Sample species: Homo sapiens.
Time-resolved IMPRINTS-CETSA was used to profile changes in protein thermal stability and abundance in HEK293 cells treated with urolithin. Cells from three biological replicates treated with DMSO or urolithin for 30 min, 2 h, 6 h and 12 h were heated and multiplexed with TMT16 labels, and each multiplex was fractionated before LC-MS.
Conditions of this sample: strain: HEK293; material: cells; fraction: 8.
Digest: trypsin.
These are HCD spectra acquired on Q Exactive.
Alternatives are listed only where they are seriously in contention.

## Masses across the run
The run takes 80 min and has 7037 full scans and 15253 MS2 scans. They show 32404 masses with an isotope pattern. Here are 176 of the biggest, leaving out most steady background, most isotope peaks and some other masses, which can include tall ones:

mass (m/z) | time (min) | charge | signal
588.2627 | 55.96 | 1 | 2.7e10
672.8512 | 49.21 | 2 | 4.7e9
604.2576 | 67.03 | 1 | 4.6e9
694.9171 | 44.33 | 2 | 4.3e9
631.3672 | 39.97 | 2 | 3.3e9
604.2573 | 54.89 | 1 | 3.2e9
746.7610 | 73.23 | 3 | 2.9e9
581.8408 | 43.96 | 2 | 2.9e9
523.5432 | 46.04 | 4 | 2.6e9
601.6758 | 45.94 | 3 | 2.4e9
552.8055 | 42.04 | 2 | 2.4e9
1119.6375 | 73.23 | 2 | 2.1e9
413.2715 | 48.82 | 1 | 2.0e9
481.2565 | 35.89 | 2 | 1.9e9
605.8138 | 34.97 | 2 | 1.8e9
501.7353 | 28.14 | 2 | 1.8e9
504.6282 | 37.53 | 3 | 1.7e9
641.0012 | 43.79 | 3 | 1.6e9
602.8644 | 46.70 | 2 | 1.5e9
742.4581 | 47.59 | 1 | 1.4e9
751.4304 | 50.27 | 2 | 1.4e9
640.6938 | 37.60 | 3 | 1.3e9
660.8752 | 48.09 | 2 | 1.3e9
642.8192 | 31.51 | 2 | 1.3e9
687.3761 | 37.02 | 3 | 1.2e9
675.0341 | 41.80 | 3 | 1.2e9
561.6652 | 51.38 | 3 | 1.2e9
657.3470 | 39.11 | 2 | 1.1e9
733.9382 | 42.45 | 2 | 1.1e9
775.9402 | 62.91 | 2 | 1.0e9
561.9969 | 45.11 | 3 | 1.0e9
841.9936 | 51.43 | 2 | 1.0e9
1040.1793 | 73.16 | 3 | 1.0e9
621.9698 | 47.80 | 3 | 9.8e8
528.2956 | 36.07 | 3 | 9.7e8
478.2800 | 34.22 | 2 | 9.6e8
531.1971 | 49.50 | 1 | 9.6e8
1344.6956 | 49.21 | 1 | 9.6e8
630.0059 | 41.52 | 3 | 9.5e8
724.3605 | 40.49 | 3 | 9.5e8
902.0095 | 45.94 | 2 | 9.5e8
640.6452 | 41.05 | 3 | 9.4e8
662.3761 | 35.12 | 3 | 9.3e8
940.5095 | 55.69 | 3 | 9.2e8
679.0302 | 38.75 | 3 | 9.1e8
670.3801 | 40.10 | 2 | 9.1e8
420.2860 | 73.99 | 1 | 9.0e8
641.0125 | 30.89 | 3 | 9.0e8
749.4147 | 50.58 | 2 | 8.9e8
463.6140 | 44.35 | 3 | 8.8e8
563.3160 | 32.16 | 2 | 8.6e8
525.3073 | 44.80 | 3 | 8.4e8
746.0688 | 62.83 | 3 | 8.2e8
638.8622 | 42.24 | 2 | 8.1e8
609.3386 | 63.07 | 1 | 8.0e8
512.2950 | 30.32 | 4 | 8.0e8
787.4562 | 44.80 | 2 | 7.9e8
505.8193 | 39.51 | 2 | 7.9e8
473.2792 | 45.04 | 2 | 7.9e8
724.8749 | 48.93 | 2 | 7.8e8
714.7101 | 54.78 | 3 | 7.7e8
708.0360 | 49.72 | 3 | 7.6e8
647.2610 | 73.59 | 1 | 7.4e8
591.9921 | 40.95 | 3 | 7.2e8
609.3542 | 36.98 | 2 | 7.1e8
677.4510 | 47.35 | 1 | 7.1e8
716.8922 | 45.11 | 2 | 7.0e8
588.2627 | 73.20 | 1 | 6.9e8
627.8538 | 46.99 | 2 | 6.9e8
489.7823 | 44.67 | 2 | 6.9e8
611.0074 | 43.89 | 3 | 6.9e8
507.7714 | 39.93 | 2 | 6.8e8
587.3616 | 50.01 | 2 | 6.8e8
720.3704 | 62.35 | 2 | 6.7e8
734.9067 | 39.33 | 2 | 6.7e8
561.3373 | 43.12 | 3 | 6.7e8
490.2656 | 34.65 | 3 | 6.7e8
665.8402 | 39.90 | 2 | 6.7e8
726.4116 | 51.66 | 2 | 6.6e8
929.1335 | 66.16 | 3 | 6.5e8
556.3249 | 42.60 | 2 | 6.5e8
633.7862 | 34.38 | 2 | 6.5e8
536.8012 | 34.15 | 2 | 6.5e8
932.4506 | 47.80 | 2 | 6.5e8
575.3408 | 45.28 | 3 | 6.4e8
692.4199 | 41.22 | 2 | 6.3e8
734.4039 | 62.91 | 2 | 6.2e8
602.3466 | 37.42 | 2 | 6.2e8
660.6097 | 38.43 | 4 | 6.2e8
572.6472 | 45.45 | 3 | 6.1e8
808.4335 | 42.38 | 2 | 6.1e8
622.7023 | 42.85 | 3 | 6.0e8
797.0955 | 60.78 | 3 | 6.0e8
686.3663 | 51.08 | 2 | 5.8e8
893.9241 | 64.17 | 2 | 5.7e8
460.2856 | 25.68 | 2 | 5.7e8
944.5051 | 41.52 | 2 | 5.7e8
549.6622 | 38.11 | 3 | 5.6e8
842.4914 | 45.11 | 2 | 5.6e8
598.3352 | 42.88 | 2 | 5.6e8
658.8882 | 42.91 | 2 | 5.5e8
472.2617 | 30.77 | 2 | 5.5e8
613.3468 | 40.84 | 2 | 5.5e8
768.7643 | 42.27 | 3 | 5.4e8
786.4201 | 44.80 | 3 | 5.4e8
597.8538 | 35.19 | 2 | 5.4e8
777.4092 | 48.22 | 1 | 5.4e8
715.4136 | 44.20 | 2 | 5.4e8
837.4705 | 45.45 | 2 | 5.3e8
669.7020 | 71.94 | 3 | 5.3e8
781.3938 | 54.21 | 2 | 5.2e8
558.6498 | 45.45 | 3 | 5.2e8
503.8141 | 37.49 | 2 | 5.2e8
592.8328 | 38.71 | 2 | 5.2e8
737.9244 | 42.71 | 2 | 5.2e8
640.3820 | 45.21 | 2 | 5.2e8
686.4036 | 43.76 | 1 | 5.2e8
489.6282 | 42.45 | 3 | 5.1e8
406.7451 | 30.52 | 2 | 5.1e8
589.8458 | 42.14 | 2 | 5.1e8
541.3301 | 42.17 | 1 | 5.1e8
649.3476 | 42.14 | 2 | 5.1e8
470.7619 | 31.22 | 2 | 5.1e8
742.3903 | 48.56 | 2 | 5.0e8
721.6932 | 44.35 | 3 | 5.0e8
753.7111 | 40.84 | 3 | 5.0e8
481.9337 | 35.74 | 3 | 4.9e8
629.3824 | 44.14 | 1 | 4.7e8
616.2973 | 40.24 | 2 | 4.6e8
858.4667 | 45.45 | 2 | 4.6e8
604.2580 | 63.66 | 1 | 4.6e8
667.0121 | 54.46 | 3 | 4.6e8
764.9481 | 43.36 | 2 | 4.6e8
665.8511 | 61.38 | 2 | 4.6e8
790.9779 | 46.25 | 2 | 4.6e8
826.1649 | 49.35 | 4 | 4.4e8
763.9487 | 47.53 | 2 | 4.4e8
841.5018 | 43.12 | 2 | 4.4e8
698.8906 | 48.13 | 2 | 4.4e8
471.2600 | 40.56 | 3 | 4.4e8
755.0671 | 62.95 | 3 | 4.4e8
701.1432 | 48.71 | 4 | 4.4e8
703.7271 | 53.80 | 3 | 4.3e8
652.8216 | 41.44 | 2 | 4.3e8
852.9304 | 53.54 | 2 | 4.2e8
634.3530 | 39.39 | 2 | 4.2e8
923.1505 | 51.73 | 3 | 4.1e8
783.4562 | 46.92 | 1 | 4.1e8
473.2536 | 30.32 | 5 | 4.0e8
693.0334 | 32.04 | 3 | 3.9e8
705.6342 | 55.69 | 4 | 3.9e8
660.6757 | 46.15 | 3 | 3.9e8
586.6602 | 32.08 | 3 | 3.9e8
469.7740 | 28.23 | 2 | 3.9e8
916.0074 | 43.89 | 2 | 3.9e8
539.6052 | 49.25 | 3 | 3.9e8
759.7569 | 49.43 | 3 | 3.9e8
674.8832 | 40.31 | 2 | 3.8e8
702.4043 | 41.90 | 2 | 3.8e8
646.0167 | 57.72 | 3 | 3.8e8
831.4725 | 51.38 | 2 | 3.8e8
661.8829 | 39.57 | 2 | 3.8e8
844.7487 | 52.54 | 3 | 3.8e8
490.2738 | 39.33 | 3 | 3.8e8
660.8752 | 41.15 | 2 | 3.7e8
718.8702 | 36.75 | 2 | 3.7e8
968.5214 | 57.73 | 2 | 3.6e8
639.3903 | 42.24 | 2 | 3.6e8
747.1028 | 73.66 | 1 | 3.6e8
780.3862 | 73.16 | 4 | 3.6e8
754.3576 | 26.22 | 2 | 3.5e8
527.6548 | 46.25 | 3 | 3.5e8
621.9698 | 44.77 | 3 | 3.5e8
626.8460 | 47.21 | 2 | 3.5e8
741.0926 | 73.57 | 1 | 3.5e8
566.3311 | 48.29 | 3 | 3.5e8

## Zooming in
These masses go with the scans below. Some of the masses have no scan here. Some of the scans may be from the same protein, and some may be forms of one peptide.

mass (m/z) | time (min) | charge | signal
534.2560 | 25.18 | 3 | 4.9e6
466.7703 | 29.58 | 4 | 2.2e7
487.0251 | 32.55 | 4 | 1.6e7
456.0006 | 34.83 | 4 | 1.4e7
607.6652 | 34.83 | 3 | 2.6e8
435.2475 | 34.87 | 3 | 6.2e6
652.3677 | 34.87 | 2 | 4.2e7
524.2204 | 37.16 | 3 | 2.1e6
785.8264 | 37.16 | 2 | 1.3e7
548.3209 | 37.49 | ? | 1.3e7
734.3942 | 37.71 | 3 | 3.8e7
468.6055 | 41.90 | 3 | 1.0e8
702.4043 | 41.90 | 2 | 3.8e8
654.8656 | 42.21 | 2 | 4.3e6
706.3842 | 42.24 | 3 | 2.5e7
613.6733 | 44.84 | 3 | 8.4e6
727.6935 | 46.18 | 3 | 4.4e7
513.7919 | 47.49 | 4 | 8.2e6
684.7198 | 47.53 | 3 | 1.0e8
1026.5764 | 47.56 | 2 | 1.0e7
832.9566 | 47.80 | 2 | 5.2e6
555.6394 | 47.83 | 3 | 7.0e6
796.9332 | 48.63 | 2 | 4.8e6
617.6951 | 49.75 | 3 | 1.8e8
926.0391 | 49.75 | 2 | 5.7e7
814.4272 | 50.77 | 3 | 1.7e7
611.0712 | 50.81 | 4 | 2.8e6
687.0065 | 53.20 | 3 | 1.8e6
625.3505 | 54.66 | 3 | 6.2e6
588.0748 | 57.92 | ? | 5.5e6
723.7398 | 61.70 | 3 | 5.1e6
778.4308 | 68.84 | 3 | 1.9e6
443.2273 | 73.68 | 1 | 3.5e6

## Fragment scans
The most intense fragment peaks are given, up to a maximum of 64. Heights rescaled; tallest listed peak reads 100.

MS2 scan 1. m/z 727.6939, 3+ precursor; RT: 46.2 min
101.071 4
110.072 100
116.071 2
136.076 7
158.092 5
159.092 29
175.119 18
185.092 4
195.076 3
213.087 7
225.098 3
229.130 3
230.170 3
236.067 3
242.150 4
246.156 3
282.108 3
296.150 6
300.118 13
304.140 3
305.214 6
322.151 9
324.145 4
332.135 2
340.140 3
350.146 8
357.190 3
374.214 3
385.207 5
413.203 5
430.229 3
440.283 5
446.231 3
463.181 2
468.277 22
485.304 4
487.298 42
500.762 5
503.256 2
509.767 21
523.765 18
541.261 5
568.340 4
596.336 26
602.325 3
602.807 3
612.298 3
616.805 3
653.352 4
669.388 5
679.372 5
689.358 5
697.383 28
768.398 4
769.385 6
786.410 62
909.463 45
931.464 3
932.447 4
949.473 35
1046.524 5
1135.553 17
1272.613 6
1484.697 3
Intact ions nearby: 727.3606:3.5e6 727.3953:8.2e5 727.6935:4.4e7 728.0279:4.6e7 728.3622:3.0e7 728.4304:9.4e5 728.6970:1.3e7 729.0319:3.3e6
Putative peptide: [+304.2071]-YQTPDHWYPSDLQAR
Confidence in the match: 0.99
Could also be: none in contention
Protein: Glutathione S-transferase theta-2B (GSTT2B, P0CG30) (or a close relative)
Explained peaks:
m/z 101.071: immonium Q
m/z 110.072: immonium H
m/z 136.076: immonium Y
m/z 158.092: y1-NH3
m/z 159.092: immonium W
m/z 175.119: y1
m/z 185.092: internal-PS
m/z 213.087: internal-PD
m/z 229.130: y2-NH3
m/z 242.150: internal-LQ
m/z 246.156: y2
m/z 282.108: internal-PSD-H2O
m/z 296.150: internal-HW-CO
m/z 300.118: internal-PSD
m/z 305.214: whole tag
m/z 324.145: internal-HW
m/z 350.146: internal-PDH
m/z 357.190: y3-NH3
m/z 374.214: y3
m/z 413.203: internal-PSDL
m/z 440.283: a1
m/z 463.181: internal-YPSD
m/z 468.277: b1
m/z 487.298: y4
m/z 523.765: b6²⁺
m/z 541.261: internal-PSDLQ
m/z 568.340: a2
m/z 596.336: b2
m/z 602.325: y5
m/z 612.298: internal-PSDLQA
m/z 616.805: b7²⁺
m/z 669.388: a3
m/z 679.372: b3-H2O
m/z 689.358: y6
m/z 697.383: b3
m/z 768.398: y7-H2O
m/z 769.385: y7-NH3
m/z 786.410: y7
m/z 909.463: b5
m/z 931.464: y8-H2O
m/z 932.447: y8-NH3
m/z 949.473: y8
m/z 1046.524: b6
m/z 1135.553: y9
m/z 1272.613: y10
m/z 1484.697: y12

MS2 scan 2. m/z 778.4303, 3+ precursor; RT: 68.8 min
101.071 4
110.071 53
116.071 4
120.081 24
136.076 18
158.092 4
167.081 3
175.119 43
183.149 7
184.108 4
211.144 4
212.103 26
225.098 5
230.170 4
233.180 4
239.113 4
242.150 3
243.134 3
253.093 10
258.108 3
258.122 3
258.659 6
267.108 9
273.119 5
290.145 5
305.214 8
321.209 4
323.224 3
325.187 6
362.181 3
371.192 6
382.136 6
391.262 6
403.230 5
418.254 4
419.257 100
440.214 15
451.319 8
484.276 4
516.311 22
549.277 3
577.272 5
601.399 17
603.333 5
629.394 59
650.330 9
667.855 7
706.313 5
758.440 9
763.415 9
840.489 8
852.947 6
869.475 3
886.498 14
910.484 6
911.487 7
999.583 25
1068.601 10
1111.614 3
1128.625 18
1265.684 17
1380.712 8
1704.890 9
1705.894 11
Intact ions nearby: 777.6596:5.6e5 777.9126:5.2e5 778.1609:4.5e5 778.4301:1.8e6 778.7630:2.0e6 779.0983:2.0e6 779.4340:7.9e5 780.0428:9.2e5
Putative peptide: [+304.2071]-NPLPNIDHELQELLIDR
Confidence in the match: 0.99
Could also be: none in contention
Protein: RNA-binding protein NOB1 (NOB1, Q9ULX3)
Explained peaks:
m/z 101.071: immonium Q
m/z 110.071: immonium H
m/z 158.092: y1-NH3
m/z 175.119: y1
m/z 183.149: internal-PL-CO
m/z 184.108: internal-PN-CO
m/z 211.144: internal-PL
m/z 212.103: internal-PN
m/z 225.098: internal-DH-CO
m/z 239.113: internal-HE-CO
m/z 242.150: internal-LQ
m/z 243.134: internal-EL
m/z 253.093: internal-DH
m/z 258.108: internal-QE
m/z 258.659: y4²⁺
m/z 267.108: internal-HE
m/z 273.119: y2-NH3
m/z 290.145: y2
m/z 305.214: whole tag
m/z 325.187: internal-LPN
m/z 371.192: internal-ELQ
m/z 382.136: internal-DHE
m/z 391.262: a1
m/z 403.230: y3
m/z 419.257: b1
m/z 440.214: internal-PNID
m/z 484.276: internal-LQEL
m/z 516.311: b2
m/z 577.272: internal-PNIDH
m/z 601.399: a3
m/z 603.333: b8²⁺
m/z 629.394: b3
m/z 667.855: b9²⁺
m/z 706.313: internal-PNIDHE
m/z 758.440: y6
m/z 840.489: b5
m/z 852.947: b12²⁺
m/z 869.475: y7-NH3
m/z 886.498: y7
m/z 999.583: y8
m/z 1068.601: b7
m/z 1128.625: y9
m/z 1265.684: y10
m/z 1380.712: y11
m/z 1704.890: b12
m/z 1705.894: b12 isotope

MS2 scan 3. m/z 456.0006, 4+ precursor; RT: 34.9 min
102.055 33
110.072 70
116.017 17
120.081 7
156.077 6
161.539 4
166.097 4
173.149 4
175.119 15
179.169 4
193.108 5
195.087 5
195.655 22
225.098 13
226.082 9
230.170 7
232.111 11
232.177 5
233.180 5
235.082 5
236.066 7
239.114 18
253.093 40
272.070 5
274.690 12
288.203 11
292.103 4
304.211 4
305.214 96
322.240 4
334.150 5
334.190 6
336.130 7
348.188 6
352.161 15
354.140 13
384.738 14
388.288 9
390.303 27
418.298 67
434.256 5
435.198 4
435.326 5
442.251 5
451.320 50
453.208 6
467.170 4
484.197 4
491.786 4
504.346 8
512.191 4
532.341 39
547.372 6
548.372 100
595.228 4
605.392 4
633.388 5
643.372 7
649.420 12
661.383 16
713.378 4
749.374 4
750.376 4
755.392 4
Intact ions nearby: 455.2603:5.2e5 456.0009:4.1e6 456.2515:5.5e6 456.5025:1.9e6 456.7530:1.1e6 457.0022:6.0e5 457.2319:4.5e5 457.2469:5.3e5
Putative peptide: [+304.2071]-LNEC[+57.0215]VDHTPK[+304.2071]
Confidence in the match: 0.99
Could also be: none in contention
Protein: Glutathione S-transferase omega-1 (GSTO1, P78417)
Explained peaks:
m/z 102.055: immonium E
m/z 110.072: immonium H
m/z 225.098: internal-DH-CO
m/z 239.114: internal-HT
m/z 253.093: internal-DH
m/z 274.690: y2²⁺
m/z 305.214: whole tag
m/z 336.130: internal-DHT-H2O
m/z 352.161: internal-VDH
m/z 354.140: internal-DHT
m/z 384.738: y4-H2O²⁺
m/z 390.303: a1
m/z 418.298: b1
m/z 442.251: y5-H2O²⁺
m/z 451.320: y1
m/z 453.208: internal-VDHT
m/z 491.786: y6-H2O²⁺
m/z 504.346: a2
m/z 512.191: internal-C[+57.0215]VDH
m/z 532.341: b2
m/z 548.372: y2
m/z 633.388: a3
m/z 643.372: b3-H2O
m/z 649.420: y3
m/z 661.383: b3

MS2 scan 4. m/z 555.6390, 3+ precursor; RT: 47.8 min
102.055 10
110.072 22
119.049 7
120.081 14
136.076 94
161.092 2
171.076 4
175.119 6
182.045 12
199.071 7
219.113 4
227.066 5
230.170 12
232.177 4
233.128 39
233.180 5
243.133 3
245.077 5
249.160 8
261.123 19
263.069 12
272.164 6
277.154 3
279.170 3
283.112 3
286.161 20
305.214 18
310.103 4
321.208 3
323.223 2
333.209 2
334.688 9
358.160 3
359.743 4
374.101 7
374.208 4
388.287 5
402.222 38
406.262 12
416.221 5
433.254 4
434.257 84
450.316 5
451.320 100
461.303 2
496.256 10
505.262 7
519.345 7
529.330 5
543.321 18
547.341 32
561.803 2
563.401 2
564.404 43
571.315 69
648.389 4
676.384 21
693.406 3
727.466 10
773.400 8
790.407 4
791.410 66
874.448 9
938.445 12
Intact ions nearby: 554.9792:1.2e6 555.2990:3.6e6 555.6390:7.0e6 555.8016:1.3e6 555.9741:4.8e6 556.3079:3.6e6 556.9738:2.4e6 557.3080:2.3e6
Putative peptide: [+304.2071]-ELEDM[+15.9949]YLK[+304.2071]
Confidence in the match: 0.99
Could also be: none in contention
Protein: Switch-associated protein 70 (SWAP70, Q9UH65)
Explained peaks:
m/z 102.055: immonium E
m/z 136.076: immonium Y
m/z 227.066: internal-ED-H2O
m/z 243.133: internal-LE
m/z 245.077: internal-ED
m/z 249.160: internal-YL-CO
m/z 263.069: internal-DM[+15.9949]
m/z 277.154: internal-YL
m/z 305.214: whole tag
m/z 358.160: internal-LED
m/z 406.262: a1
m/z 434.257: b1
m/z 451.320: y1
m/z 519.345: a2
m/z 529.330: b2-H2O
m/z 547.341: b2
m/z 564.404: y2
m/z 648.389: a3
m/z 676.384: b3
m/z 727.466: y3
m/z 773.400: b4-H2O
m/z 791.410: b4
m/z 874.448: b5-CH4SO
m/z 938.445: b5

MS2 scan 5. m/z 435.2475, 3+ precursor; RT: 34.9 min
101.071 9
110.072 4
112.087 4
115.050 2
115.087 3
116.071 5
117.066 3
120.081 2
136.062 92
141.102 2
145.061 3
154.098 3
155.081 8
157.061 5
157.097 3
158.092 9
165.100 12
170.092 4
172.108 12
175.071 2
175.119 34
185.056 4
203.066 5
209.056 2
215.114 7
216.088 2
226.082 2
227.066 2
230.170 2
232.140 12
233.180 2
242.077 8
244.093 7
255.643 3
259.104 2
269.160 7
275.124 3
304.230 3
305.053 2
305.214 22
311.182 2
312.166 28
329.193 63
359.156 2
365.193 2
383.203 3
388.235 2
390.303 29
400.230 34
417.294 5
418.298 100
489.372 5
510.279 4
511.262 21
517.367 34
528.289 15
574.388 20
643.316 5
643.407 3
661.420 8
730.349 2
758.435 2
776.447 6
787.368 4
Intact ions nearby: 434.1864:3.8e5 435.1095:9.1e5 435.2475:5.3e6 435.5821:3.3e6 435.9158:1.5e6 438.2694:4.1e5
Putative peptide: [+304.2071]-LVGSDQAPGR
Confidence in the match: 0.99
Could also be: none in contention
Protein: Rab-like protein 6 (RABL6, Q3YEC7)
Explained peaks:
m/z 101.071: immonium Q
m/z 112.087: immonium R-NH3
m/z 117.066: internal-GS-CO
m/z 145.061: internal-GS
m/z 155.081: internal-PG
m/z 157.097: internal-VG
m/z 158.092: y1-NH3
m/z 165.100: y3²⁺
m/z 175.071: internal-SD-CO
m/z 175.119: y1
m/z 185.056: internal-SD-H2O
m/z 203.066: internal-SD
m/z 215.114: y2-NH3
m/z 232.140: y2
m/z 244.093: internal-DQ
m/z 305.214: whole tag
m/z 311.182: y3-H2O
m/z 312.166: y3-NH3
m/z 329.193: y3
m/z 359.156: internal-VGSD
m/z 383.203: y4-NH3
m/z 390.303: a1
m/z 400.230: y4
m/z 418.298: b1
m/z 489.372: a2
m/z 511.262: y5-NH3
m/z 517.367: b2
m/z 528.289: y5
m/z 574.388: b3
m/z 643.316: y6
m/z 643.407: b4-H2O
m/z 661.420: b4
m/z 730.349: y7
m/z 758.435: b5-H2O
m/z 776.447: b5
m/z 787.368: y8

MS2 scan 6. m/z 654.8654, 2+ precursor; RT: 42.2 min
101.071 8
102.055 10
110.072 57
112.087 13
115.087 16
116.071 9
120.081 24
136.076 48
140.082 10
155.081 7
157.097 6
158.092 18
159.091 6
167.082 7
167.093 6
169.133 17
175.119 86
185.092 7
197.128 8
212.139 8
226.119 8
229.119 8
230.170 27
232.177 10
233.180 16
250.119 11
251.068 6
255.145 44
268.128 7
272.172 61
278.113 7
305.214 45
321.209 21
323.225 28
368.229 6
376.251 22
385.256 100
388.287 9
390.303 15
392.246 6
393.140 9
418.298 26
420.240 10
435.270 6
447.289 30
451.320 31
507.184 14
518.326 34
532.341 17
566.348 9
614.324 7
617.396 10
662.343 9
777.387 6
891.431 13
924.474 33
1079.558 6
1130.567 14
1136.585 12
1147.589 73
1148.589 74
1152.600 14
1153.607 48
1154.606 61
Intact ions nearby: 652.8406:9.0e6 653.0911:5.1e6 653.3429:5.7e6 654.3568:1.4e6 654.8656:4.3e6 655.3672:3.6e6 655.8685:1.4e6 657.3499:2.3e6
Putative peptide: [+304.2071]-INYGGDIPR
Confidence in the match: 0.99
Could also be: none in contention
Protein: SEC14-like protein 2 (SEC14L2, O76054)
Explained peaks:
m/z 112.087: immonium R-NH3
m/z 136.076: immonium Y
m/z 158.092: y1-NH3
m/z 175.119: y1
m/z 255.145: y2-NH3
m/z 272.172: y2
m/z 278.113: internal-YGG
m/z 305.214: whole tag
m/z 368.229: y3-NH3
m/z 385.256: y3
m/z 390.303: a1
m/z 393.140: internal-YGGD
m/z 418.298: b1
m/z 532.341: b2
m/z 614.324: y6
m/z 777.387: y7
m/z 891.431: y8
m/z 924.474: b6

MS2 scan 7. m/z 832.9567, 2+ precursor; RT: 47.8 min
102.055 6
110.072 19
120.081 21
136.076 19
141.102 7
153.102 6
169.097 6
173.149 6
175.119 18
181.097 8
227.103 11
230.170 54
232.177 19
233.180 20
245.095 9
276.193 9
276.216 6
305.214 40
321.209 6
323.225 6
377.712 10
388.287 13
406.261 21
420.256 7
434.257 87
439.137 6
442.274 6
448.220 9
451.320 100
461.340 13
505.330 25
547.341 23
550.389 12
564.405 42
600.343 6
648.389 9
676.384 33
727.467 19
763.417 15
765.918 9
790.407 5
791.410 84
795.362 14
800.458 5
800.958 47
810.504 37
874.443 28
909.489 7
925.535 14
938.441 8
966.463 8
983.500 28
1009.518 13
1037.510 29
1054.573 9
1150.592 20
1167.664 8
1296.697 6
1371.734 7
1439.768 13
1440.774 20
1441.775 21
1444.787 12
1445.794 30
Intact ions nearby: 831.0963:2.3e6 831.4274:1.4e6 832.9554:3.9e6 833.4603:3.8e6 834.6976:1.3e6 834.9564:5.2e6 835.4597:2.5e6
Same neutral mass as scan 4, in a different charge state and at about the same time. Shared peaks include scan 4's b1, b2, b3, b4, b5, y1, y2 and y3.
Putative peptide: [+304.2071]-ELEDM[+15.9949]YLK[+304.2071]
Confidence in the match: 0.99
Could also be: none in contention
Protein: Switch-associated protein 70 (SWAP70, Q9UH65)
Explained peaks:
m/z 102.055: immonium E
m/z 136.076: immonium Y
m/z 305.214: whole tag
m/z 406.261: a1
m/z 434.257: b1
m/z 451.320: y1
m/z 547.341: b2
m/z 564.405: y2
m/z 648.389: a3
m/z 676.384: b3
m/z 727.467: y3
m/z 763.417: a4
m/z 791.410: b4
m/z 800.958: precursor-CH4SO²⁺
m/z 810.504: y4-CH4SO
m/z 874.443: b5-CH4SO
m/z 925.535: y5-CH4SO
m/z 938.441: b5
m/z 1037.510: b6-CH4SO
m/z 1054.573: y6-CH4SO
m/z 1150.592: b7-CH4SO
m/z 1167.664: y7-CH4SO

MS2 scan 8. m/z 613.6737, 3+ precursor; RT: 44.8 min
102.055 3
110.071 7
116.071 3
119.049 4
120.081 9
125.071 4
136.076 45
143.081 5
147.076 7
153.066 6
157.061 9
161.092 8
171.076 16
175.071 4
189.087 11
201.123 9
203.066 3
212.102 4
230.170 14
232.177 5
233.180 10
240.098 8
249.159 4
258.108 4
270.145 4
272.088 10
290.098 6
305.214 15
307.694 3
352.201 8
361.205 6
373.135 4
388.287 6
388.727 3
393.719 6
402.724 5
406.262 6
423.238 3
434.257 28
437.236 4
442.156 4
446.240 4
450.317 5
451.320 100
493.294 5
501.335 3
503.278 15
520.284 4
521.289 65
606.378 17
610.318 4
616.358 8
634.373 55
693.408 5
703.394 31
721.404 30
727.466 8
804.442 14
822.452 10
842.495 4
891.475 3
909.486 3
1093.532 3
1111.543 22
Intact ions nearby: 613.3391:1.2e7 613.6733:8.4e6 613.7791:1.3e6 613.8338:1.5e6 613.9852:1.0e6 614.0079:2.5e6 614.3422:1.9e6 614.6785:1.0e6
Putative peptide: [+304.2071]-ESLSTSSDLYK[+304.2071] as its M+1 isotope
Confidence in the match: 0.99
Could also be: none in contention
Protein: Pumilio homolog 2 (PUM2, Q8TB72)
Explained peaks:
m/z 102.055: immonium E
m/z 136.076: immonium Y
m/z 147.076: internal-SS-CO
m/z 157.061: internal-SS-H2O
m/z 161.092: internal-ST-CO
m/z 171.076: internal-ST-H2O
m/z 175.071: internal-SS
m/z 189.087: internal-ST
m/z 201.123: internal-SL
m/z 203.066: internal-SD
m/z 272.088: internal-SSD-H2O
m/z 290.098: internal-SSD
m/z 305.214: whole tag
m/z 307.694: y2²⁺
m/z 406.262: a1
m/z 434.257: b1
m/z 451.320: y1
m/z 493.294: a2
m/z 503.278: b2-H2O
m/z 521.289: b2
m/z 606.378: a3
m/z 616.358: b3-H2O
m/z 634.373: b3
m/z 693.408: a4
m/z 703.394: b4-H2O
m/z 721.404: b4
m/z 727.466: y3
m/z 804.442: b5-H2O
m/z 822.452: b5
m/z 842.495: y4
m/z 891.475: b6-H2O
m/z 909.486: b6
m/z 1093.532: b8-H2O
m/z 1111.543: b8

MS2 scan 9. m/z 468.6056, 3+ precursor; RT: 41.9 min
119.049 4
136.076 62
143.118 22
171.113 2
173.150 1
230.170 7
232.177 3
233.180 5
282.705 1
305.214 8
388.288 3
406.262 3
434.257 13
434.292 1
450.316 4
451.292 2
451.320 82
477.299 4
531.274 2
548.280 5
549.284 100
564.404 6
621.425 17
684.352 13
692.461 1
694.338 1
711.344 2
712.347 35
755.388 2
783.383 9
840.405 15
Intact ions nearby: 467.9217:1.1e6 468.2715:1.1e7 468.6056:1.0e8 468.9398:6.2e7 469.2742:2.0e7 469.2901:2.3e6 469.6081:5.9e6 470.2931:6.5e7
Putative peptide: [+304.2071]-EDYAGLK[+304.2071]
Confidence in the match: 0.99
Could also be: none in contention
Protein: Glutathione S-transferase omega-1 (GSTO1, P78417)
Explained peaks:
m/z 136.076: immonium Y
m/z 143.118: internal-GL-CO
m/z 171.113: internal-GL
m/z 282.705: y2²⁺
m/z 305.214: whole tag
m/z 406.262: a1
m/z 434.257: b1
m/z 434.292: y1-NH3
m/z 451.320: y1
m/z 531.274: b2-H2O
m/z 549.284: b2
m/z 564.404: y2
m/z 621.425: y3
m/z 684.352: a3
m/z 692.461: y4
m/z 694.338: b3-H2O
m/z 712.347: b3
m/z 755.388: a4
m/z 783.383: b4
m/z 840.405: b5

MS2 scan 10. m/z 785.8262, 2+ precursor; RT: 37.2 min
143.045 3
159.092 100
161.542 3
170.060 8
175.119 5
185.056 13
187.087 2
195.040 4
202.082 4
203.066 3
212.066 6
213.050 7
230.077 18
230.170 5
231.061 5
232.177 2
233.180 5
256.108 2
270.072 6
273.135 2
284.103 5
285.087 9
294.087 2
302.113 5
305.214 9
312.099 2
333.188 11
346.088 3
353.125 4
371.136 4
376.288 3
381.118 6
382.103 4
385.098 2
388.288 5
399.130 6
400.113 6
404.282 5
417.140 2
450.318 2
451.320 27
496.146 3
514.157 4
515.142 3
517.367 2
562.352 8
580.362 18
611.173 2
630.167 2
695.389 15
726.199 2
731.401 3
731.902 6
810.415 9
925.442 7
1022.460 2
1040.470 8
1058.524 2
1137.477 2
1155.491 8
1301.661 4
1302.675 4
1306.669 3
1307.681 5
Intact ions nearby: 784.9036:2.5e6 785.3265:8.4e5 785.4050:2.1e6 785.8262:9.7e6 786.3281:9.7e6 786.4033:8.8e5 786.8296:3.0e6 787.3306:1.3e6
Putative peptide: DNWDDDDDEK[+304.2071]
Confidence in the match: 0.99
Could also be: none in contention
Protein: Eukaryotic translation initiation factor 3 subunit J (EIF3J, O75822)
Explained peaks:
m/z 159.092: immonium W
m/z 202.082: a2
m/z 203.066: internal-DD-CO
m/z 212.066: b2-H2O
m/z 213.050: b2-NH3
m/z 230.077: b2
m/z 231.061: internal-DD
m/z 302.113: internal-WD
m/z 305.214: whole tag
m/z 346.088: internal-DDD
m/z 399.130: b3-NH3
m/z 417.140: internal-WDD
m/z 451.320: y1
m/z 514.157: b4-NH3
m/z 562.352: y2-H2O
m/z 580.362: y2
m/z 695.389: y3
m/z 810.415: y4
m/z 925.442: y5
m/z 1022.460: y6-H2O
m/z 1040.470: y6
m/z 1137.477: y7-H2O
m/z 1155.491: y7

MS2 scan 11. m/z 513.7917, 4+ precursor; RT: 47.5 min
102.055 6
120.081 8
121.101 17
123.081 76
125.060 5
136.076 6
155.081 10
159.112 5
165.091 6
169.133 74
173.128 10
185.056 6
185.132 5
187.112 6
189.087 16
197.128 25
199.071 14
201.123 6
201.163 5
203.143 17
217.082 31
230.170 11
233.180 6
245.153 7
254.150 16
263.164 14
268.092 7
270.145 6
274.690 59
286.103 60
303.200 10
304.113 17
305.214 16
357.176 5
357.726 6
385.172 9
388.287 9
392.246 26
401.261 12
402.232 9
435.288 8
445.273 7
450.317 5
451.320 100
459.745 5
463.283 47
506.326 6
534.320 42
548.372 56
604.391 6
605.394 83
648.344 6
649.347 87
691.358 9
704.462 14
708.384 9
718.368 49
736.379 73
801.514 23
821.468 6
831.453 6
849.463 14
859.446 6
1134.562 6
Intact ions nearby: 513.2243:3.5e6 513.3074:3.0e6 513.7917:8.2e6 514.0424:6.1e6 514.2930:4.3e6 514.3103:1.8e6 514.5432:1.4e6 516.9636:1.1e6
Putative peptide: [+304.2071]-SAADSISESVPVGPK[+304.2071]
Confidence in the match: 0.99
Could also be: none in contention
Protein: Ubiquitin carboxyl-terminal hydrolase 5 (USP5, P45974)
Explained peaks:
m/z 102.055: immonium E
m/z 155.081: internal-GP
m/z 169.133: internal-VP-CO
m/z 173.128: internal-SI-CO
m/z 189.087: internal-SE-CO
m/z 197.128: internal-VP
m/z 199.071: internal-SE-H2O
m/z 201.123: internal-SI
m/z 217.082: internal-SE
m/z 254.150: internal-PVG
m/z 274.690: y2²⁺
m/z 286.103: internal-SES-H2O
m/z 303.200: y3²⁺
m/z 304.113: internal-SES
m/z 305.214: whole tag
m/z 392.246: b1
m/z 401.261: y5²⁺
m/z 435.288: a2
m/z 445.273: b2-H2O
m/z 451.320: y1
m/z 463.283: b2
m/z 506.326: a3
m/z 534.320: b3
m/z 548.372: y2
m/z 605.394: y3
m/z 649.347: b4
m/z 704.462: y4
m/z 708.384: a5
m/z 718.368: b5-H2O
m/z 736.379: b5
m/z 801.514: y5
m/z 821.468: a6
m/z 831.453: b6-H2O
m/z 849.463: b6
m/z 1134.562: b9-H2O

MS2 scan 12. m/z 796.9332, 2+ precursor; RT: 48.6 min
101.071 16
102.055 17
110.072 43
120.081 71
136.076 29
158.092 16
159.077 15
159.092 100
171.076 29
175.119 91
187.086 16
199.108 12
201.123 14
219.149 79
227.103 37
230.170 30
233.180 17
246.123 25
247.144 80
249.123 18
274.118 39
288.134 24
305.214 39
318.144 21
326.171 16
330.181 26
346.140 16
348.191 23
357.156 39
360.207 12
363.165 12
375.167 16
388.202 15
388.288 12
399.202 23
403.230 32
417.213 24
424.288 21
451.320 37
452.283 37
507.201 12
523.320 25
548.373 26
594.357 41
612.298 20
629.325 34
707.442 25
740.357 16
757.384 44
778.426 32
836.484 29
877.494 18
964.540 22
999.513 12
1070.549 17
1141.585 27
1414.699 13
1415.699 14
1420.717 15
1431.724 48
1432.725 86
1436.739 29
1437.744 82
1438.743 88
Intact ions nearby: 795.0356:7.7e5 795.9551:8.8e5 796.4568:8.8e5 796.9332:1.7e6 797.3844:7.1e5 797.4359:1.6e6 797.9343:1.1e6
Putative peptide: [+304.2071]-FAALEQPEVER
Confidence in the match: 0.99
Could also be: none in contention
Protein: Microtubule-associated protein 2 (MAP2, P11137)
Explained peaks:
m/z 101.071: immonium Q
m/z 102.055: immonium E
m/z 120.081: immonium F
m/z 158.092: y1-NH3
m/z 175.119: y1
m/z 305.214: whole tag
m/z 326.171: internal-PEV
m/z 403.230: y3
m/z 424.288: a1
m/z 452.283: b1
m/z 523.320: b2
m/z 594.357: b3
m/z 612.298: y5-NH3
m/z 629.325: y5
m/z 707.442: b4
m/z 740.357: y6-NH3
m/z 757.384: y6
m/z 836.484: b5
m/z 964.540: b6
m/z 999.513: y8
m/z 1070.549: y9
m/z 1141.585: y10

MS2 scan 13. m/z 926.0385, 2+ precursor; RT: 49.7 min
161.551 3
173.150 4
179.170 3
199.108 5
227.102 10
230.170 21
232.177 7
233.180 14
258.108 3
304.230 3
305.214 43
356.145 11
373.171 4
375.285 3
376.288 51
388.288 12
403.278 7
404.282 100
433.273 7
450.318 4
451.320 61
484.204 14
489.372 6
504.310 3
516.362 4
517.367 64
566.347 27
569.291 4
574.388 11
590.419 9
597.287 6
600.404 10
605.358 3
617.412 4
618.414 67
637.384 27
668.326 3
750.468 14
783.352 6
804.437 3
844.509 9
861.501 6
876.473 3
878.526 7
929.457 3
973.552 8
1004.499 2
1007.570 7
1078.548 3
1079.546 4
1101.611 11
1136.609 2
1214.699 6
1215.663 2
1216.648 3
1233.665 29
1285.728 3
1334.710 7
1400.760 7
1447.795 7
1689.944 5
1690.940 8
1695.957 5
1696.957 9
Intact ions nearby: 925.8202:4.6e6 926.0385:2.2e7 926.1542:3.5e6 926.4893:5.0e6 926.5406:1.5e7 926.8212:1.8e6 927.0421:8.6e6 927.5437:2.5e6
Putative peptide: [+304.2071]-VLTPEEQLADK[+304.2071]
Confidence in the match: 0.99
Could also be: none in contention
Protein: Eukaryotic translation initiation factor 3 subunit J (EIF3J, O75822)
Explained peaks:
m/z 199.108: internal-TP
m/z 227.102: internal-PE
m/z 258.108: internal-EQ
m/z 305.214: whole tag
m/z 356.145: internal-PEE
m/z 376.288: a1
m/z 404.282: b1
m/z 451.320: y1
m/z 484.204: internal-PEEQ
m/z 489.372: a2
m/z 517.367: b2
m/z 566.347: y2
m/z 590.419: a3
m/z 597.287: internal-PEEQL
m/z 600.404: b3-H2O
m/z 618.414: b3
m/z 637.384: y3
m/z 668.326: internal-PEEQLA
m/z 750.468: y4
m/z 844.509: b5
m/z 861.501: y5-NH3
m/z 878.526: y5
m/z 973.552: b6
m/z 1007.570: y6
m/z 1101.611: b7
m/z 1136.609: y7
m/z 1214.699: b8
m/z 1215.663: y8-H2O
m/z 1216.648: y8-NH3
m/z 1233.665: y8
m/z 1285.728: b9
m/z 1334.710: y9
m/z 1400.760: b10
m/z 1447.795: y10

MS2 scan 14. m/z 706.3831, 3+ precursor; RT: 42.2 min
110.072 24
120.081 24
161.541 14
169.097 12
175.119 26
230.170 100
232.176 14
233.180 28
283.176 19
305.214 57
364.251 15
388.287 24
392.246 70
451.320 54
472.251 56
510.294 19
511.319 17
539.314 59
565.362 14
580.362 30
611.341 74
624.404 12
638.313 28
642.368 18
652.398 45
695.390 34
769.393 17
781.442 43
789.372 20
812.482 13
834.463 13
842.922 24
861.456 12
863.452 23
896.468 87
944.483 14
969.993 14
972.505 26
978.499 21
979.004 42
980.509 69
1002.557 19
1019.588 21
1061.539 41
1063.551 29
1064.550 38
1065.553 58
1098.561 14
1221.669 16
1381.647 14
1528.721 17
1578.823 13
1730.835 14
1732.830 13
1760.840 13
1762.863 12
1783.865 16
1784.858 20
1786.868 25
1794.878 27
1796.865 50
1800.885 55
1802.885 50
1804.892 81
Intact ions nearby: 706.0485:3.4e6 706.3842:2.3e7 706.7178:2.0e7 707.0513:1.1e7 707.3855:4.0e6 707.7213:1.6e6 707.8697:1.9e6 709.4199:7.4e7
Putative peptide: [+304.2071]-SFLEDTTPARDEK[+304.2071]
Confidence in the match: 0.99
Could also be: none in contention
Protein: Rab-like protein 6 (RABL6, Q3YEC7)
Explained peaks:
m/z 120.081: immonium F
m/z 305.214: whole tag
m/z 364.251: a1
m/z 392.246: b1
m/z 451.320: y1
m/z 510.294: y6²⁺
m/z 511.319: a2
m/z 539.314: b2
m/z 580.362: y2
m/z 611.341: y8²⁺
m/z 624.404: a3
m/z 652.398: b3
m/z 695.390: y3
m/z 769.393: b11²⁺
m/z 781.442: b4
m/z 834.463: y4-NH3
m/z 863.452: y12²⁺
m/z 896.468: b5
m/z 1002.557: y6-NH3
m/z 1019.588: y6
m/z 1098.561: b7
m/z 1221.669: y8
m/z 1578.823: y11

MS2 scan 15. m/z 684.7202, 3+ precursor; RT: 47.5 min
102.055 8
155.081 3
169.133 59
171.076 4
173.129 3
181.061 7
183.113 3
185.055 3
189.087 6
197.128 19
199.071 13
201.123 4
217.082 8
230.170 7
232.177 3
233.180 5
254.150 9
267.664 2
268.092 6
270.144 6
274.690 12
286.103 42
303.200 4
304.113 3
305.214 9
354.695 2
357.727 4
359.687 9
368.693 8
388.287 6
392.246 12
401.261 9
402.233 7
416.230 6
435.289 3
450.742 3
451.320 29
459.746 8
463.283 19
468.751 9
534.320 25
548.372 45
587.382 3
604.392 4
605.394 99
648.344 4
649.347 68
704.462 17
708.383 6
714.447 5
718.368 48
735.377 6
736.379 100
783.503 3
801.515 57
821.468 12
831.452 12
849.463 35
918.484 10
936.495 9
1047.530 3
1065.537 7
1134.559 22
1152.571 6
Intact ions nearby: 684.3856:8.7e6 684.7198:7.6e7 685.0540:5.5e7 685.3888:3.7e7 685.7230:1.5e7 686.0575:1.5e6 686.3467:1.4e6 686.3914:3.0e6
The same neutral mass as scan 11, in a different charge state and at about the same time. The peaks in common include scan 11's y1, y2, y2²⁺, y3, y3²⁺, y4, y5 and y5²⁺.
Putative peptide: [+304.2071]-SAADSISESVPVGPK[+304.2071]
Confidence in the match: 0.99
Could also be: none in contention
Protein: Ubiquitin carboxyl-terminal hydrolase 5 (USP5, P45974)
Explained peaks:
m/z 102.055: immonium E
m/z 155.081: internal-GP
m/z 169.133: internal-VP-CO
m/z 173.129: internal-SI-CO
m/z 183.113: internal-SI-H2O
m/z 189.087: internal-SE-CO
m/z 197.128: internal-VP
m/z 199.071: internal-SE-H2O
m/z 201.123: internal-SI
m/z 217.082: internal-SE
m/z 254.150: internal-PVG
m/z 274.690: y2²⁺
m/z 286.103: internal-SES-H2O
m/z 303.200: y3²⁺
m/z 304.113: internal-SES
m/z 305.214: whole tag
m/z 392.246: b1
m/z 401.261: y5²⁺
m/z 435.289: a2
m/z 451.320: y1
m/z 463.283: b2
m/z 534.320: b3
m/z 548.372: y2
m/z 587.382: y3-H2O
m/z 605.394: y3
m/z 649.347: b4
m/z 704.462: y4
m/z 708.383: a5
m/z 718.368: b5-H2O
m/z 736.379: b5
m/z 801.515: y5
m/z 821.468: a6
m/z 831.452: b6-H2O
m/z 849.463: b6
m/z 918.484: b7-H2O
m/z 936.495: b7
m/z 1047.530: b8-H2O
m/z 1065.537: b8
m/z 1134.559: b9-H2O
m/z 1152.571: b9

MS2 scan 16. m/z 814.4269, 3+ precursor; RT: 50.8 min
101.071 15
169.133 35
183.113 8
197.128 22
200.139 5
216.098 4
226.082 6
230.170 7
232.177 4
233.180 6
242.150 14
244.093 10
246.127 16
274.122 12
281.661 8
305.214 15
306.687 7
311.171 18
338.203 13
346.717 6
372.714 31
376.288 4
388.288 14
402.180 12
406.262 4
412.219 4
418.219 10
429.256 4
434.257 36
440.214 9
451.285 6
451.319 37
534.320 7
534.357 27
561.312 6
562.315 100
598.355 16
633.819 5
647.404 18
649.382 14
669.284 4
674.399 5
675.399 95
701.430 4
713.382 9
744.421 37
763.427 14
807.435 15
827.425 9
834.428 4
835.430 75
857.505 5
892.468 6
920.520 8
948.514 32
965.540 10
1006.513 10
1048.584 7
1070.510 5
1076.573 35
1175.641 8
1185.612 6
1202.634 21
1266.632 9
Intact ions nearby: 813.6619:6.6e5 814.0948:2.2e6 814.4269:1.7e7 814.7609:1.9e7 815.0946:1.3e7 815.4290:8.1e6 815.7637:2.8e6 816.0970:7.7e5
Putative peptide: [+304.2071]-EQIC[+57.0215]LQVPVNENDM[+15.9949]K[+304.2071]
Confidence in the match: 0.99
Could also be: none in contention
Protein: 5-formyltetrahydrofolate cyclo-ligase (MTHFS, P49914)
Explained peaks:
m/z 101.071: immonium Q
m/z 169.133: internal-VP-CO
m/z 197.128: internal-VP
m/z 216.098: internal-NE-CO
m/z 226.082: internal-NE-H2O
m/z 242.150: internal-QI
m/z 244.093: internal-NE
m/z 246.127: internal-IC[+57.0215]-CO
m/z 274.122: internal-IC[+57.0215]
m/z 305.214: whole tag
m/z 311.171: internal-PVN
m/z 402.180: internal-QIC[+57.0215]
m/z 406.262: a1
m/z 434.257: b1
m/z 440.214: internal-PVNE
m/z 451.319: y1
m/z 534.320: a2
m/z 534.357: y2-CH4SO
m/z 562.315: b2
m/z 598.355: y2
m/z 633.819: y8²⁺
m/z 647.404: a3
m/z 649.382: y3-CH4SO
m/z 669.284: internal-PVNEND
m/z 675.399: b3
m/z 713.382: y3
m/z 763.427: y4-CH4SO
m/z 807.435: a4
m/z 827.425: y4
m/z 835.430: b4
m/z 892.468: y5-CH4SO
m/z 920.520: a5
m/z 948.514: b5
m/z 1006.513: y6-CH4SO
m/z 1048.584: a6
m/z 1070.510: y6
m/z 1076.573: b6
m/z 1175.641: b7
m/z 1202.634: y8-CH4SO
m/z 1266.632: y8

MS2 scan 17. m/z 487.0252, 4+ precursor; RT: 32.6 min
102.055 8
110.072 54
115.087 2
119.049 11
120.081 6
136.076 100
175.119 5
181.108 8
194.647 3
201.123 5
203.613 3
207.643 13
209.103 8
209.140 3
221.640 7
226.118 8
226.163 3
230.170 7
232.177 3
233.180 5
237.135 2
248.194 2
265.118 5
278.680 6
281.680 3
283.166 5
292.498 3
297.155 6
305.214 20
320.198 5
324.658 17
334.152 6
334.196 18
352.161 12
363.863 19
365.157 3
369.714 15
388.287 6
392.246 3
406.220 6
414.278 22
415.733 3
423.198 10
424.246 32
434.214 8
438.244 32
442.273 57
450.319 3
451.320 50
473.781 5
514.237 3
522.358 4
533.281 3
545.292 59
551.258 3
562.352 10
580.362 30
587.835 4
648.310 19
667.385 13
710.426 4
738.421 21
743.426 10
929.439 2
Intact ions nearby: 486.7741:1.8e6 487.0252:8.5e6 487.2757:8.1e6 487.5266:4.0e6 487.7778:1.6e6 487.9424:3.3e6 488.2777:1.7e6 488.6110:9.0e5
Putative peptide: [+304.2071]-HPQAHVDIYEK[+304.2071]
Confidence in the match: 0.99
Could also be: none in contention
Protein: NADPH:adrenodoxin oxidoreductase, mitochondrial (FDXR, P22570)
Explained peaks:
m/z 102.055: immonium E
m/z 110.072: immonium H
m/z 136.076: immonium Y
m/z 181.108: internal-AH-CO
m/z 209.103: internal-AH
m/z 209.140: internal-HV-CO
m/z 221.640: b1²⁺
m/z 226.118: internal-PQ
m/z 226.163: y1²⁺
m/z 237.135: internal-HV
m/z 281.680: y2-H2O²⁺
m/z 292.498: b5³⁺
m/z 297.155: internal-PQA
m/z 305.214: whole tag
m/z 334.196: b3²⁺
m/z 352.161: internal-HVD
m/z 363.863: b7³⁺
m/z 369.714: b4²⁺
m/z 414.278: a1
m/z 423.198: internal-AHVD
m/z 434.214: internal-PQAH
m/z 438.244: b5²⁺
m/z 442.273: b1
m/z 451.320: y1
m/z 533.281: internal-PQAHV
m/z 545.292: b7²⁺
m/z 562.352: y2-H2O
m/z 580.362: y2
m/z 648.310: internal-PQAHVD
m/z 667.385: b3
m/z 710.426: a4
m/z 738.421: b4
m/z 743.426: y3

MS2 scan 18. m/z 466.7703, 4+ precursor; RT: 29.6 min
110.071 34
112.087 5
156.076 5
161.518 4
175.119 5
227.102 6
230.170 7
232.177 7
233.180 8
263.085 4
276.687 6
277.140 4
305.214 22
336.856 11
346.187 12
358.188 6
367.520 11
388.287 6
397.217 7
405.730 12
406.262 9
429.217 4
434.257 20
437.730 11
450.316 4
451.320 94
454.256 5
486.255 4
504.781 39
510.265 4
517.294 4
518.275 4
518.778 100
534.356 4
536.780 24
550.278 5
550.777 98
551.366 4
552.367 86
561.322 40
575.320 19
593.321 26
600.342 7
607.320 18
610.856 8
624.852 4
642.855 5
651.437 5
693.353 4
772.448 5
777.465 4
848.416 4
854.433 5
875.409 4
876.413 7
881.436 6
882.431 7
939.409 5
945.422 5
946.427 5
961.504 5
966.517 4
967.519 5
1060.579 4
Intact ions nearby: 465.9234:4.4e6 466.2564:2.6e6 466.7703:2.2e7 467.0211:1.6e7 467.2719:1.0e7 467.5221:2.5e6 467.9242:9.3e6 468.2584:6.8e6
Putative peptide: [+304.2071]-EM[+15.9949]HRPELVTK[+304.2071]
Confidence in the match: 0.99
Could also be: none in contention
Protein: N-alpha-acetyltransferase 25, NatB auxiliary subunit (NAA25, Q14CX7)
Explained peaks:
m/z 110.071: immonium H
m/z 112.087: immonium R-NH3
m/z 227.102: internal-PE
m/z 276.687: y2²⁺
m/z 305.214: whole tag
m/z 367.520: b6³⁺
m/z 406.262: a1
m/z 429.217: b4-NH3²⁺
m/z 434.257: b1
m/z 437.730: b4²⁺
m/z 451.320: y1
m/z 486.255: b5²⁺
m/z 517.294: b2-CH4SO
m/z 534.356: y2-H2O
m/z 550.777: b6²⁺
m/z 552.367: y2
m/z 607.320: b7²⁺
m/z 651.437: y3

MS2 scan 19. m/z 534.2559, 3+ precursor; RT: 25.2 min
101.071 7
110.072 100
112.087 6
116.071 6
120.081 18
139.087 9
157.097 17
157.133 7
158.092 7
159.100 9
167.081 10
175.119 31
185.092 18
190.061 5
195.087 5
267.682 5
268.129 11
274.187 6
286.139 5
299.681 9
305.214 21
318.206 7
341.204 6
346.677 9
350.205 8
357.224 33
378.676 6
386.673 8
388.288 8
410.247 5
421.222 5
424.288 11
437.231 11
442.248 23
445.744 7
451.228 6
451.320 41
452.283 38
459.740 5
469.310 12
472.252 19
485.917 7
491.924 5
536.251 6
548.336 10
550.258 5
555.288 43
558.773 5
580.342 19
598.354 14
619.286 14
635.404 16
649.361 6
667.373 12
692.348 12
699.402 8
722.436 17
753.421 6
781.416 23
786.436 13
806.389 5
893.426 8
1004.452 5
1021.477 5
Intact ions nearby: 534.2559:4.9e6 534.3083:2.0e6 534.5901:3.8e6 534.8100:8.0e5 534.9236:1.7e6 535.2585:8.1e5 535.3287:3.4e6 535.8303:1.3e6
Putative peptide: [+304.2071]-FQSNHM[+15.9949]DM[+15.9949]VR
Confidence in the match: 0.99
Could also be: none in contention
Protein: 5-formyltetrahydrofolate cyclo-ligase (MTHFS, P49914)
Explained peaks:
m/z 101.071: immonium Q
m/z 110.072: immonium H
m/z 112.087: immonium R-NH3
m/z 120.081: immonium F
m/z 158.092: y1-NH3
m/z 175.119: y1
m/z 274.187: y2
m/z 305.214: whole tag
m/z 357.224: y3-CH4SO
m/z 421.222: y3
m/z 424.288: a1
m/z 451.228: b5-NH3²⁺
m/z 452.283: b1
m/z 459.740: b5²⁺
m/z 472.252: y4-CH4SO
m/z 536.251: y4
m/z 580.342: b2
m/z 619.286: y5-CH4SO
m/z 649.361: b3-H2O
m/z 667.373: b3
m/z 753.421: a4
m/z 781.416: b4

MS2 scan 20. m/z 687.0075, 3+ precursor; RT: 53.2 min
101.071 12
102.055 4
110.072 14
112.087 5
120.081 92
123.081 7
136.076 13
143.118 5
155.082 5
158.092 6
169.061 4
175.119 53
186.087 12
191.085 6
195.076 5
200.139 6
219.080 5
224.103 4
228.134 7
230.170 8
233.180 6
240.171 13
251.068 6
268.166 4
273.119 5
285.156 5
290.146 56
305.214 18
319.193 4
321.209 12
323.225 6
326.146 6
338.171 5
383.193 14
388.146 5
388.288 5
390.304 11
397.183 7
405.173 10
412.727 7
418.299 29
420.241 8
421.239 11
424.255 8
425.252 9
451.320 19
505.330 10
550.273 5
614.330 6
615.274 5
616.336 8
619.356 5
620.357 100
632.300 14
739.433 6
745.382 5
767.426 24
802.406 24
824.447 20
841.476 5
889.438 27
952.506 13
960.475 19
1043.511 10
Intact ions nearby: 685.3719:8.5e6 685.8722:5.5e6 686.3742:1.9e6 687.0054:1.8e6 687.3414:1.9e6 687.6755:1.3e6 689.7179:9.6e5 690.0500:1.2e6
Putative peptide: [+304.2071]-ISDFGQM[+15.9949]ASGLNIDDR
Confidence in the match: 0.99
Could also be: none in contention
Protein: Microtubule-associated protein 2 (MAP2, P11137)
Explained peaks:
m/z 101.071: immonium Q
m/z 112.087: immonium R-NH3
m/z 120.081: immonium F
m/z 158.092: y1-NH3
m/z 175.119: y1
m/z 186.087: internal-GQ
m/z 191.085: internal-M[+15.9949]A-CO
m/z 200.139: internal-LN-CO
m/z 219.080: internal-M[+15.9949]A
m/z 228.134: internal-LN
m/z 273.119: y2-NH3
m/z 285.156: internal-GLN
m/z 290.146: y2
m/z 305.214: whole tag
m/z 388.146: y3-NH3
m/z 390.304: a1
m/z 405.173: y3
m/z 418.299: b1
m/z 505.330: b2
m/z 615.274: y5-NH3
m/z 620.357: b3
m/z 632.300: y5
m/z 739.433: a4
m/z 745.382: y6
m/z 767.426: b4
m/z 802.406: y7
m/z 824.447: b5
m/z 889.438: y8
m/z 952.506: b6
m/z 960.475: y9
m/z 1043.511: y10-CH4SO

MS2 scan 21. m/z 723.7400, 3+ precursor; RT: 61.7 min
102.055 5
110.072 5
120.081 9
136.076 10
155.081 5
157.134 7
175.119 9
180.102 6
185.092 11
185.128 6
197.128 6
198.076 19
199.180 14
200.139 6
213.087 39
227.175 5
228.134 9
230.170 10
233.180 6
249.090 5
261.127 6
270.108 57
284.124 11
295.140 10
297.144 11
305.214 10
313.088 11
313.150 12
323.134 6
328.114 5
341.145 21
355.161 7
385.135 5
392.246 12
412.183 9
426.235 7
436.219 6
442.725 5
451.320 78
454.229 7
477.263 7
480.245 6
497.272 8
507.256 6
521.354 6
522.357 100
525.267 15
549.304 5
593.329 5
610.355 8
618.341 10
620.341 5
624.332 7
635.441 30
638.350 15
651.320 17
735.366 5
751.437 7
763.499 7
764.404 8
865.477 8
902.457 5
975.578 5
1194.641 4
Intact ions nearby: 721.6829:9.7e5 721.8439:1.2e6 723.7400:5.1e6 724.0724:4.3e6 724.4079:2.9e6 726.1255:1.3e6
Putative peptide: LLGPDAAINLTDPDGALAK[+304.2071]
Confidence in the match: 0.99
Could also be: none in contention
Protein: Dynactin subunit 2 (DCTN2, Q13561)
Explained peaks:
m/z 199.180: a2
m/z 227.175: b2
m/z 270.108: internal-GPD
m/z 284.124: internal-PDA
m/z 305.214: whole tag
m/z 328.114: internal-DPD
m/z 341.145: internal-GPDA
m/z 355.161: internal-PDAA
m/z 385.135: internal-DPDG
m/z 451.320: y1
m/z 454.229: internal-PDGAL
m/z 522.357: y2
m/z 525.267: internal-PDGALA
m/z 549.304: b6-H2O
m/z 610.355: a7
m/z 620.341: b7-H2O
m/z 635.441: y3
m/z 638.350: b7
m/z 751.437: b8
m/z 763.499: y5
m/z 865.477: b9
m/z 975.578: y7
m/z 1194.641: b12

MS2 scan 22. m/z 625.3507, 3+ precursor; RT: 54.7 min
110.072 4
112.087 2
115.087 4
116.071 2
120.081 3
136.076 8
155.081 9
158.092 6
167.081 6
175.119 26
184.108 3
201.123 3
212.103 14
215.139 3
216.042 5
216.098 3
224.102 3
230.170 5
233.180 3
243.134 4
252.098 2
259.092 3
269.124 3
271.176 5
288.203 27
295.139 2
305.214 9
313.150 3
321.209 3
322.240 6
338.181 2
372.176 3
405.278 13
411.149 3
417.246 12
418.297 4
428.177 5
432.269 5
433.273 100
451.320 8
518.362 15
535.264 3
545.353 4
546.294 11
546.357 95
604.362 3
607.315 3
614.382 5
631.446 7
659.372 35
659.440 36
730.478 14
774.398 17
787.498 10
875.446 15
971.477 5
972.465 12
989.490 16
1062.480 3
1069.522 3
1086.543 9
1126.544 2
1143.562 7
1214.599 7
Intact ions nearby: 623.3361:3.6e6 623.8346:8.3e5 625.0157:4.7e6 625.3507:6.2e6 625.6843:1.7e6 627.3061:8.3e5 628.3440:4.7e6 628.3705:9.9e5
Putative peptide: [+304.2071]-QLLAGPNTDLEELR as its M+1 isotope
Confidence in the match: 0.99
Could also be: none in contention
Protein: TBC1 domain family member 22A (TBC1D22A, Q8WUA7)
Explained peaks:
m/z 112.087: immonium R-NH3
m/z 155.081: internal-GP
m/z 158.092: y1-NH3
m/z 175.119: y1
m/z 184.108: internal-PN-CO
m/z 212.103: internal-PN
m/z 215.139: internal-LE-CO
m/z 216.098: internal-NT
m/z 243.134: internal-LE
m/z 259.092: internal-EE
m/z 269.124: internal-GPN
m/z 271.176: y2-NH3
m/z 288.203: y2
m/z 295.139: internal-PNT-H2O
m/z 305.214: whole tag
m/z 313.150: internal-PNT
m/z 372.176: internal-LEE
m/z 405.278: a1
m/z 417.246: y3
m/z 428.177: internal-PNTD
m/z 433.273: b1
m/z 518.362: a2
m/z 535.264: y9-NH3²⁺
m/z 546.357: b2
m/z 631.446: a3
m/z 659.372: y5
m/z 659.440: b3
m/z 730.478: b4
m/z 774.398: y6
m/z 787.498: b5
m/z 875.446: y7
m/z 971.477: y8-H2O
m/z 972.465: y8-NH3
m/z 989.490: y8
m/z 1069.522: y9-NH3
m/z 1086.543: y9
m/z 1126.544: y10-NH3
m/z 1143.562: y10
m/z 1214.599: y11

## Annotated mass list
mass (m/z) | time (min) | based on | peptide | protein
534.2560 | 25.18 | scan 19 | [+304.2071]-FQSNHM[+15.9949]DM[+15.9949]VR | MTHFS
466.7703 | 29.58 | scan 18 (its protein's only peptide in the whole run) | [+304.2071]-EM[+15.9949]HRPELVTK[+304.2071] | NAA25 (rests on one peptide)
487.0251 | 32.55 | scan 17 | [+304.2071]-HPQAHVDIYEK[+304.2071] | FDXR
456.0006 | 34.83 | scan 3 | [+304.2071]-LNEC[+57.0215]VDHTPK[+304.2071] | GSTO1
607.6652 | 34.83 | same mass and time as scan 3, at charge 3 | [+304.2071]-LNEC[+57.0215]VDHTPK[+304.2071] | GSTO1
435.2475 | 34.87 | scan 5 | [+304.2071]-LVGSDQAPGR | RABL6
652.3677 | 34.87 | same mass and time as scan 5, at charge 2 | [+304.2071]-LVGSDQAPGR | RABL6
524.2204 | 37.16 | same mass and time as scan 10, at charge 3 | DNWDDDDDEK[+304.2071] | EIF3J
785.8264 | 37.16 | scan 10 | DNWDDDDDEK[+304.2071] | EIF3J
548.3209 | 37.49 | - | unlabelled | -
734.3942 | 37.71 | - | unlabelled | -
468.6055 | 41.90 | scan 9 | [+304.2071]-EDYAGLK[+304.2071] | GSTO1
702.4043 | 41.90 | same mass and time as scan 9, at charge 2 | [+304.2071]-EDYAGLK[+304.2071] | GSTO1
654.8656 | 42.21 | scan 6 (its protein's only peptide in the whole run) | [+304.2071]-INYGGDIPR | SEC14L2 (rests on one peptide)
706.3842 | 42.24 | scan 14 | [+304.2071]-SFLEDTTPARDEK[+304.2071] | RABL6
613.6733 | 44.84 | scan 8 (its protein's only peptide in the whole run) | [+304.2071]-ESLSTSSDLYK[+304.2071] as its M+1 isotope | PUM2 (rests on one peptide)
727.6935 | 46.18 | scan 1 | [+304.2071]-YQTPDHWYPSDLQAR | GSTT2B (or a close relative)
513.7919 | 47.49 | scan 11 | [+304.2071]-SAADSISESVPVGPK[+304.2071] | USP5
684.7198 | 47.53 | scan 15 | [+304.2071]-SAADSISESVPVGPK[+304.2071] | USP5
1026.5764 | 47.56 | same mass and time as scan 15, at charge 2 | [+304.2071]-SAADSISESVPVGPK[+304.2071] | USP5
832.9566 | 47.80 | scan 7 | [+304.2071]-ELEDM[+15.9949]YLK[+304.2071] | SWAP70
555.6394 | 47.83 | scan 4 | [+304.2071]-ELEDM[+15.9949]YLK[+304.2071] | SWAP70
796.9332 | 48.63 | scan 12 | [+304.2071]-FAALEQPEVER | MAP2
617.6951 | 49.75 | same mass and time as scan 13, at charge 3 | [+304.2071]-VLTPEEQLADK[+304.2071] | EIF3J
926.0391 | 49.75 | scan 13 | [+304.2071]-VLTPEEQLADK[+304.2071] | EIF3J
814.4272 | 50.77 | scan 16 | [+304.2071]-EQIC[+57.0215]LQVPVNENDM[+15.9949]K[+304.2071] | MTHFS
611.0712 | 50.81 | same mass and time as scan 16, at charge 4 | [+304.2071]-EQIC[+57.0215]LQVPVNENDM[+15.9949]K[+304.2071] | MTHFS
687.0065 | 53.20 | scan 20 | [+304.2071]-ISDFGQM[+15.9949]ASGLNIDDR | MAP2
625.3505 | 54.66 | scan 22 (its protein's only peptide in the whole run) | [+304.2071]-QLLAGPNTDLEELR as its M+1 isotope | TBC1D22A (rests on one peptide)
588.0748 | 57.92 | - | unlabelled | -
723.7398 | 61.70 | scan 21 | LLGPDAAINLTDPDGALAK[+304.2071] | DCTN2
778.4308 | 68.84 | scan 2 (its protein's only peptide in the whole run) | [+304.2071]-NPLPNIDHELQELLIDR | NOB1 (rests on one peptide)
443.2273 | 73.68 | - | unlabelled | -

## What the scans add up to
- Scans 3 and 9: 2 peptides of Glutathione S-transferase omega-1 (GSTO1, P78417). These scans cover residues 137-143 and 189-198 of its 241 residues.
- Scans 5 and 14: 2 peptides of Rab-like protein 6 (RABL6, Q3YEC7). These scans cover residues 8-17 and 402-414 of its 729 residues.
- Scans 10 and 13: 2 peptides of Eukaryotic translation initiation factor 3 subunit J (EIF3J, O75822). These scans cover residues 50-59 and 107-117 of its 258 residues.
- Scans 12 and 20: 2 peptides of Microtubule-associated protein 2 (MAP2, P11137). These scans cover residues 1050-1065 and 1311-1321 of its 1827 residues.
- Scans 16 and 19: 2 peptides of 5-formyltetrahydrofolate cyclo-ligase (MTHFS, P49914). These scans cover residues 85-94 and 177-191 of its 203 residues.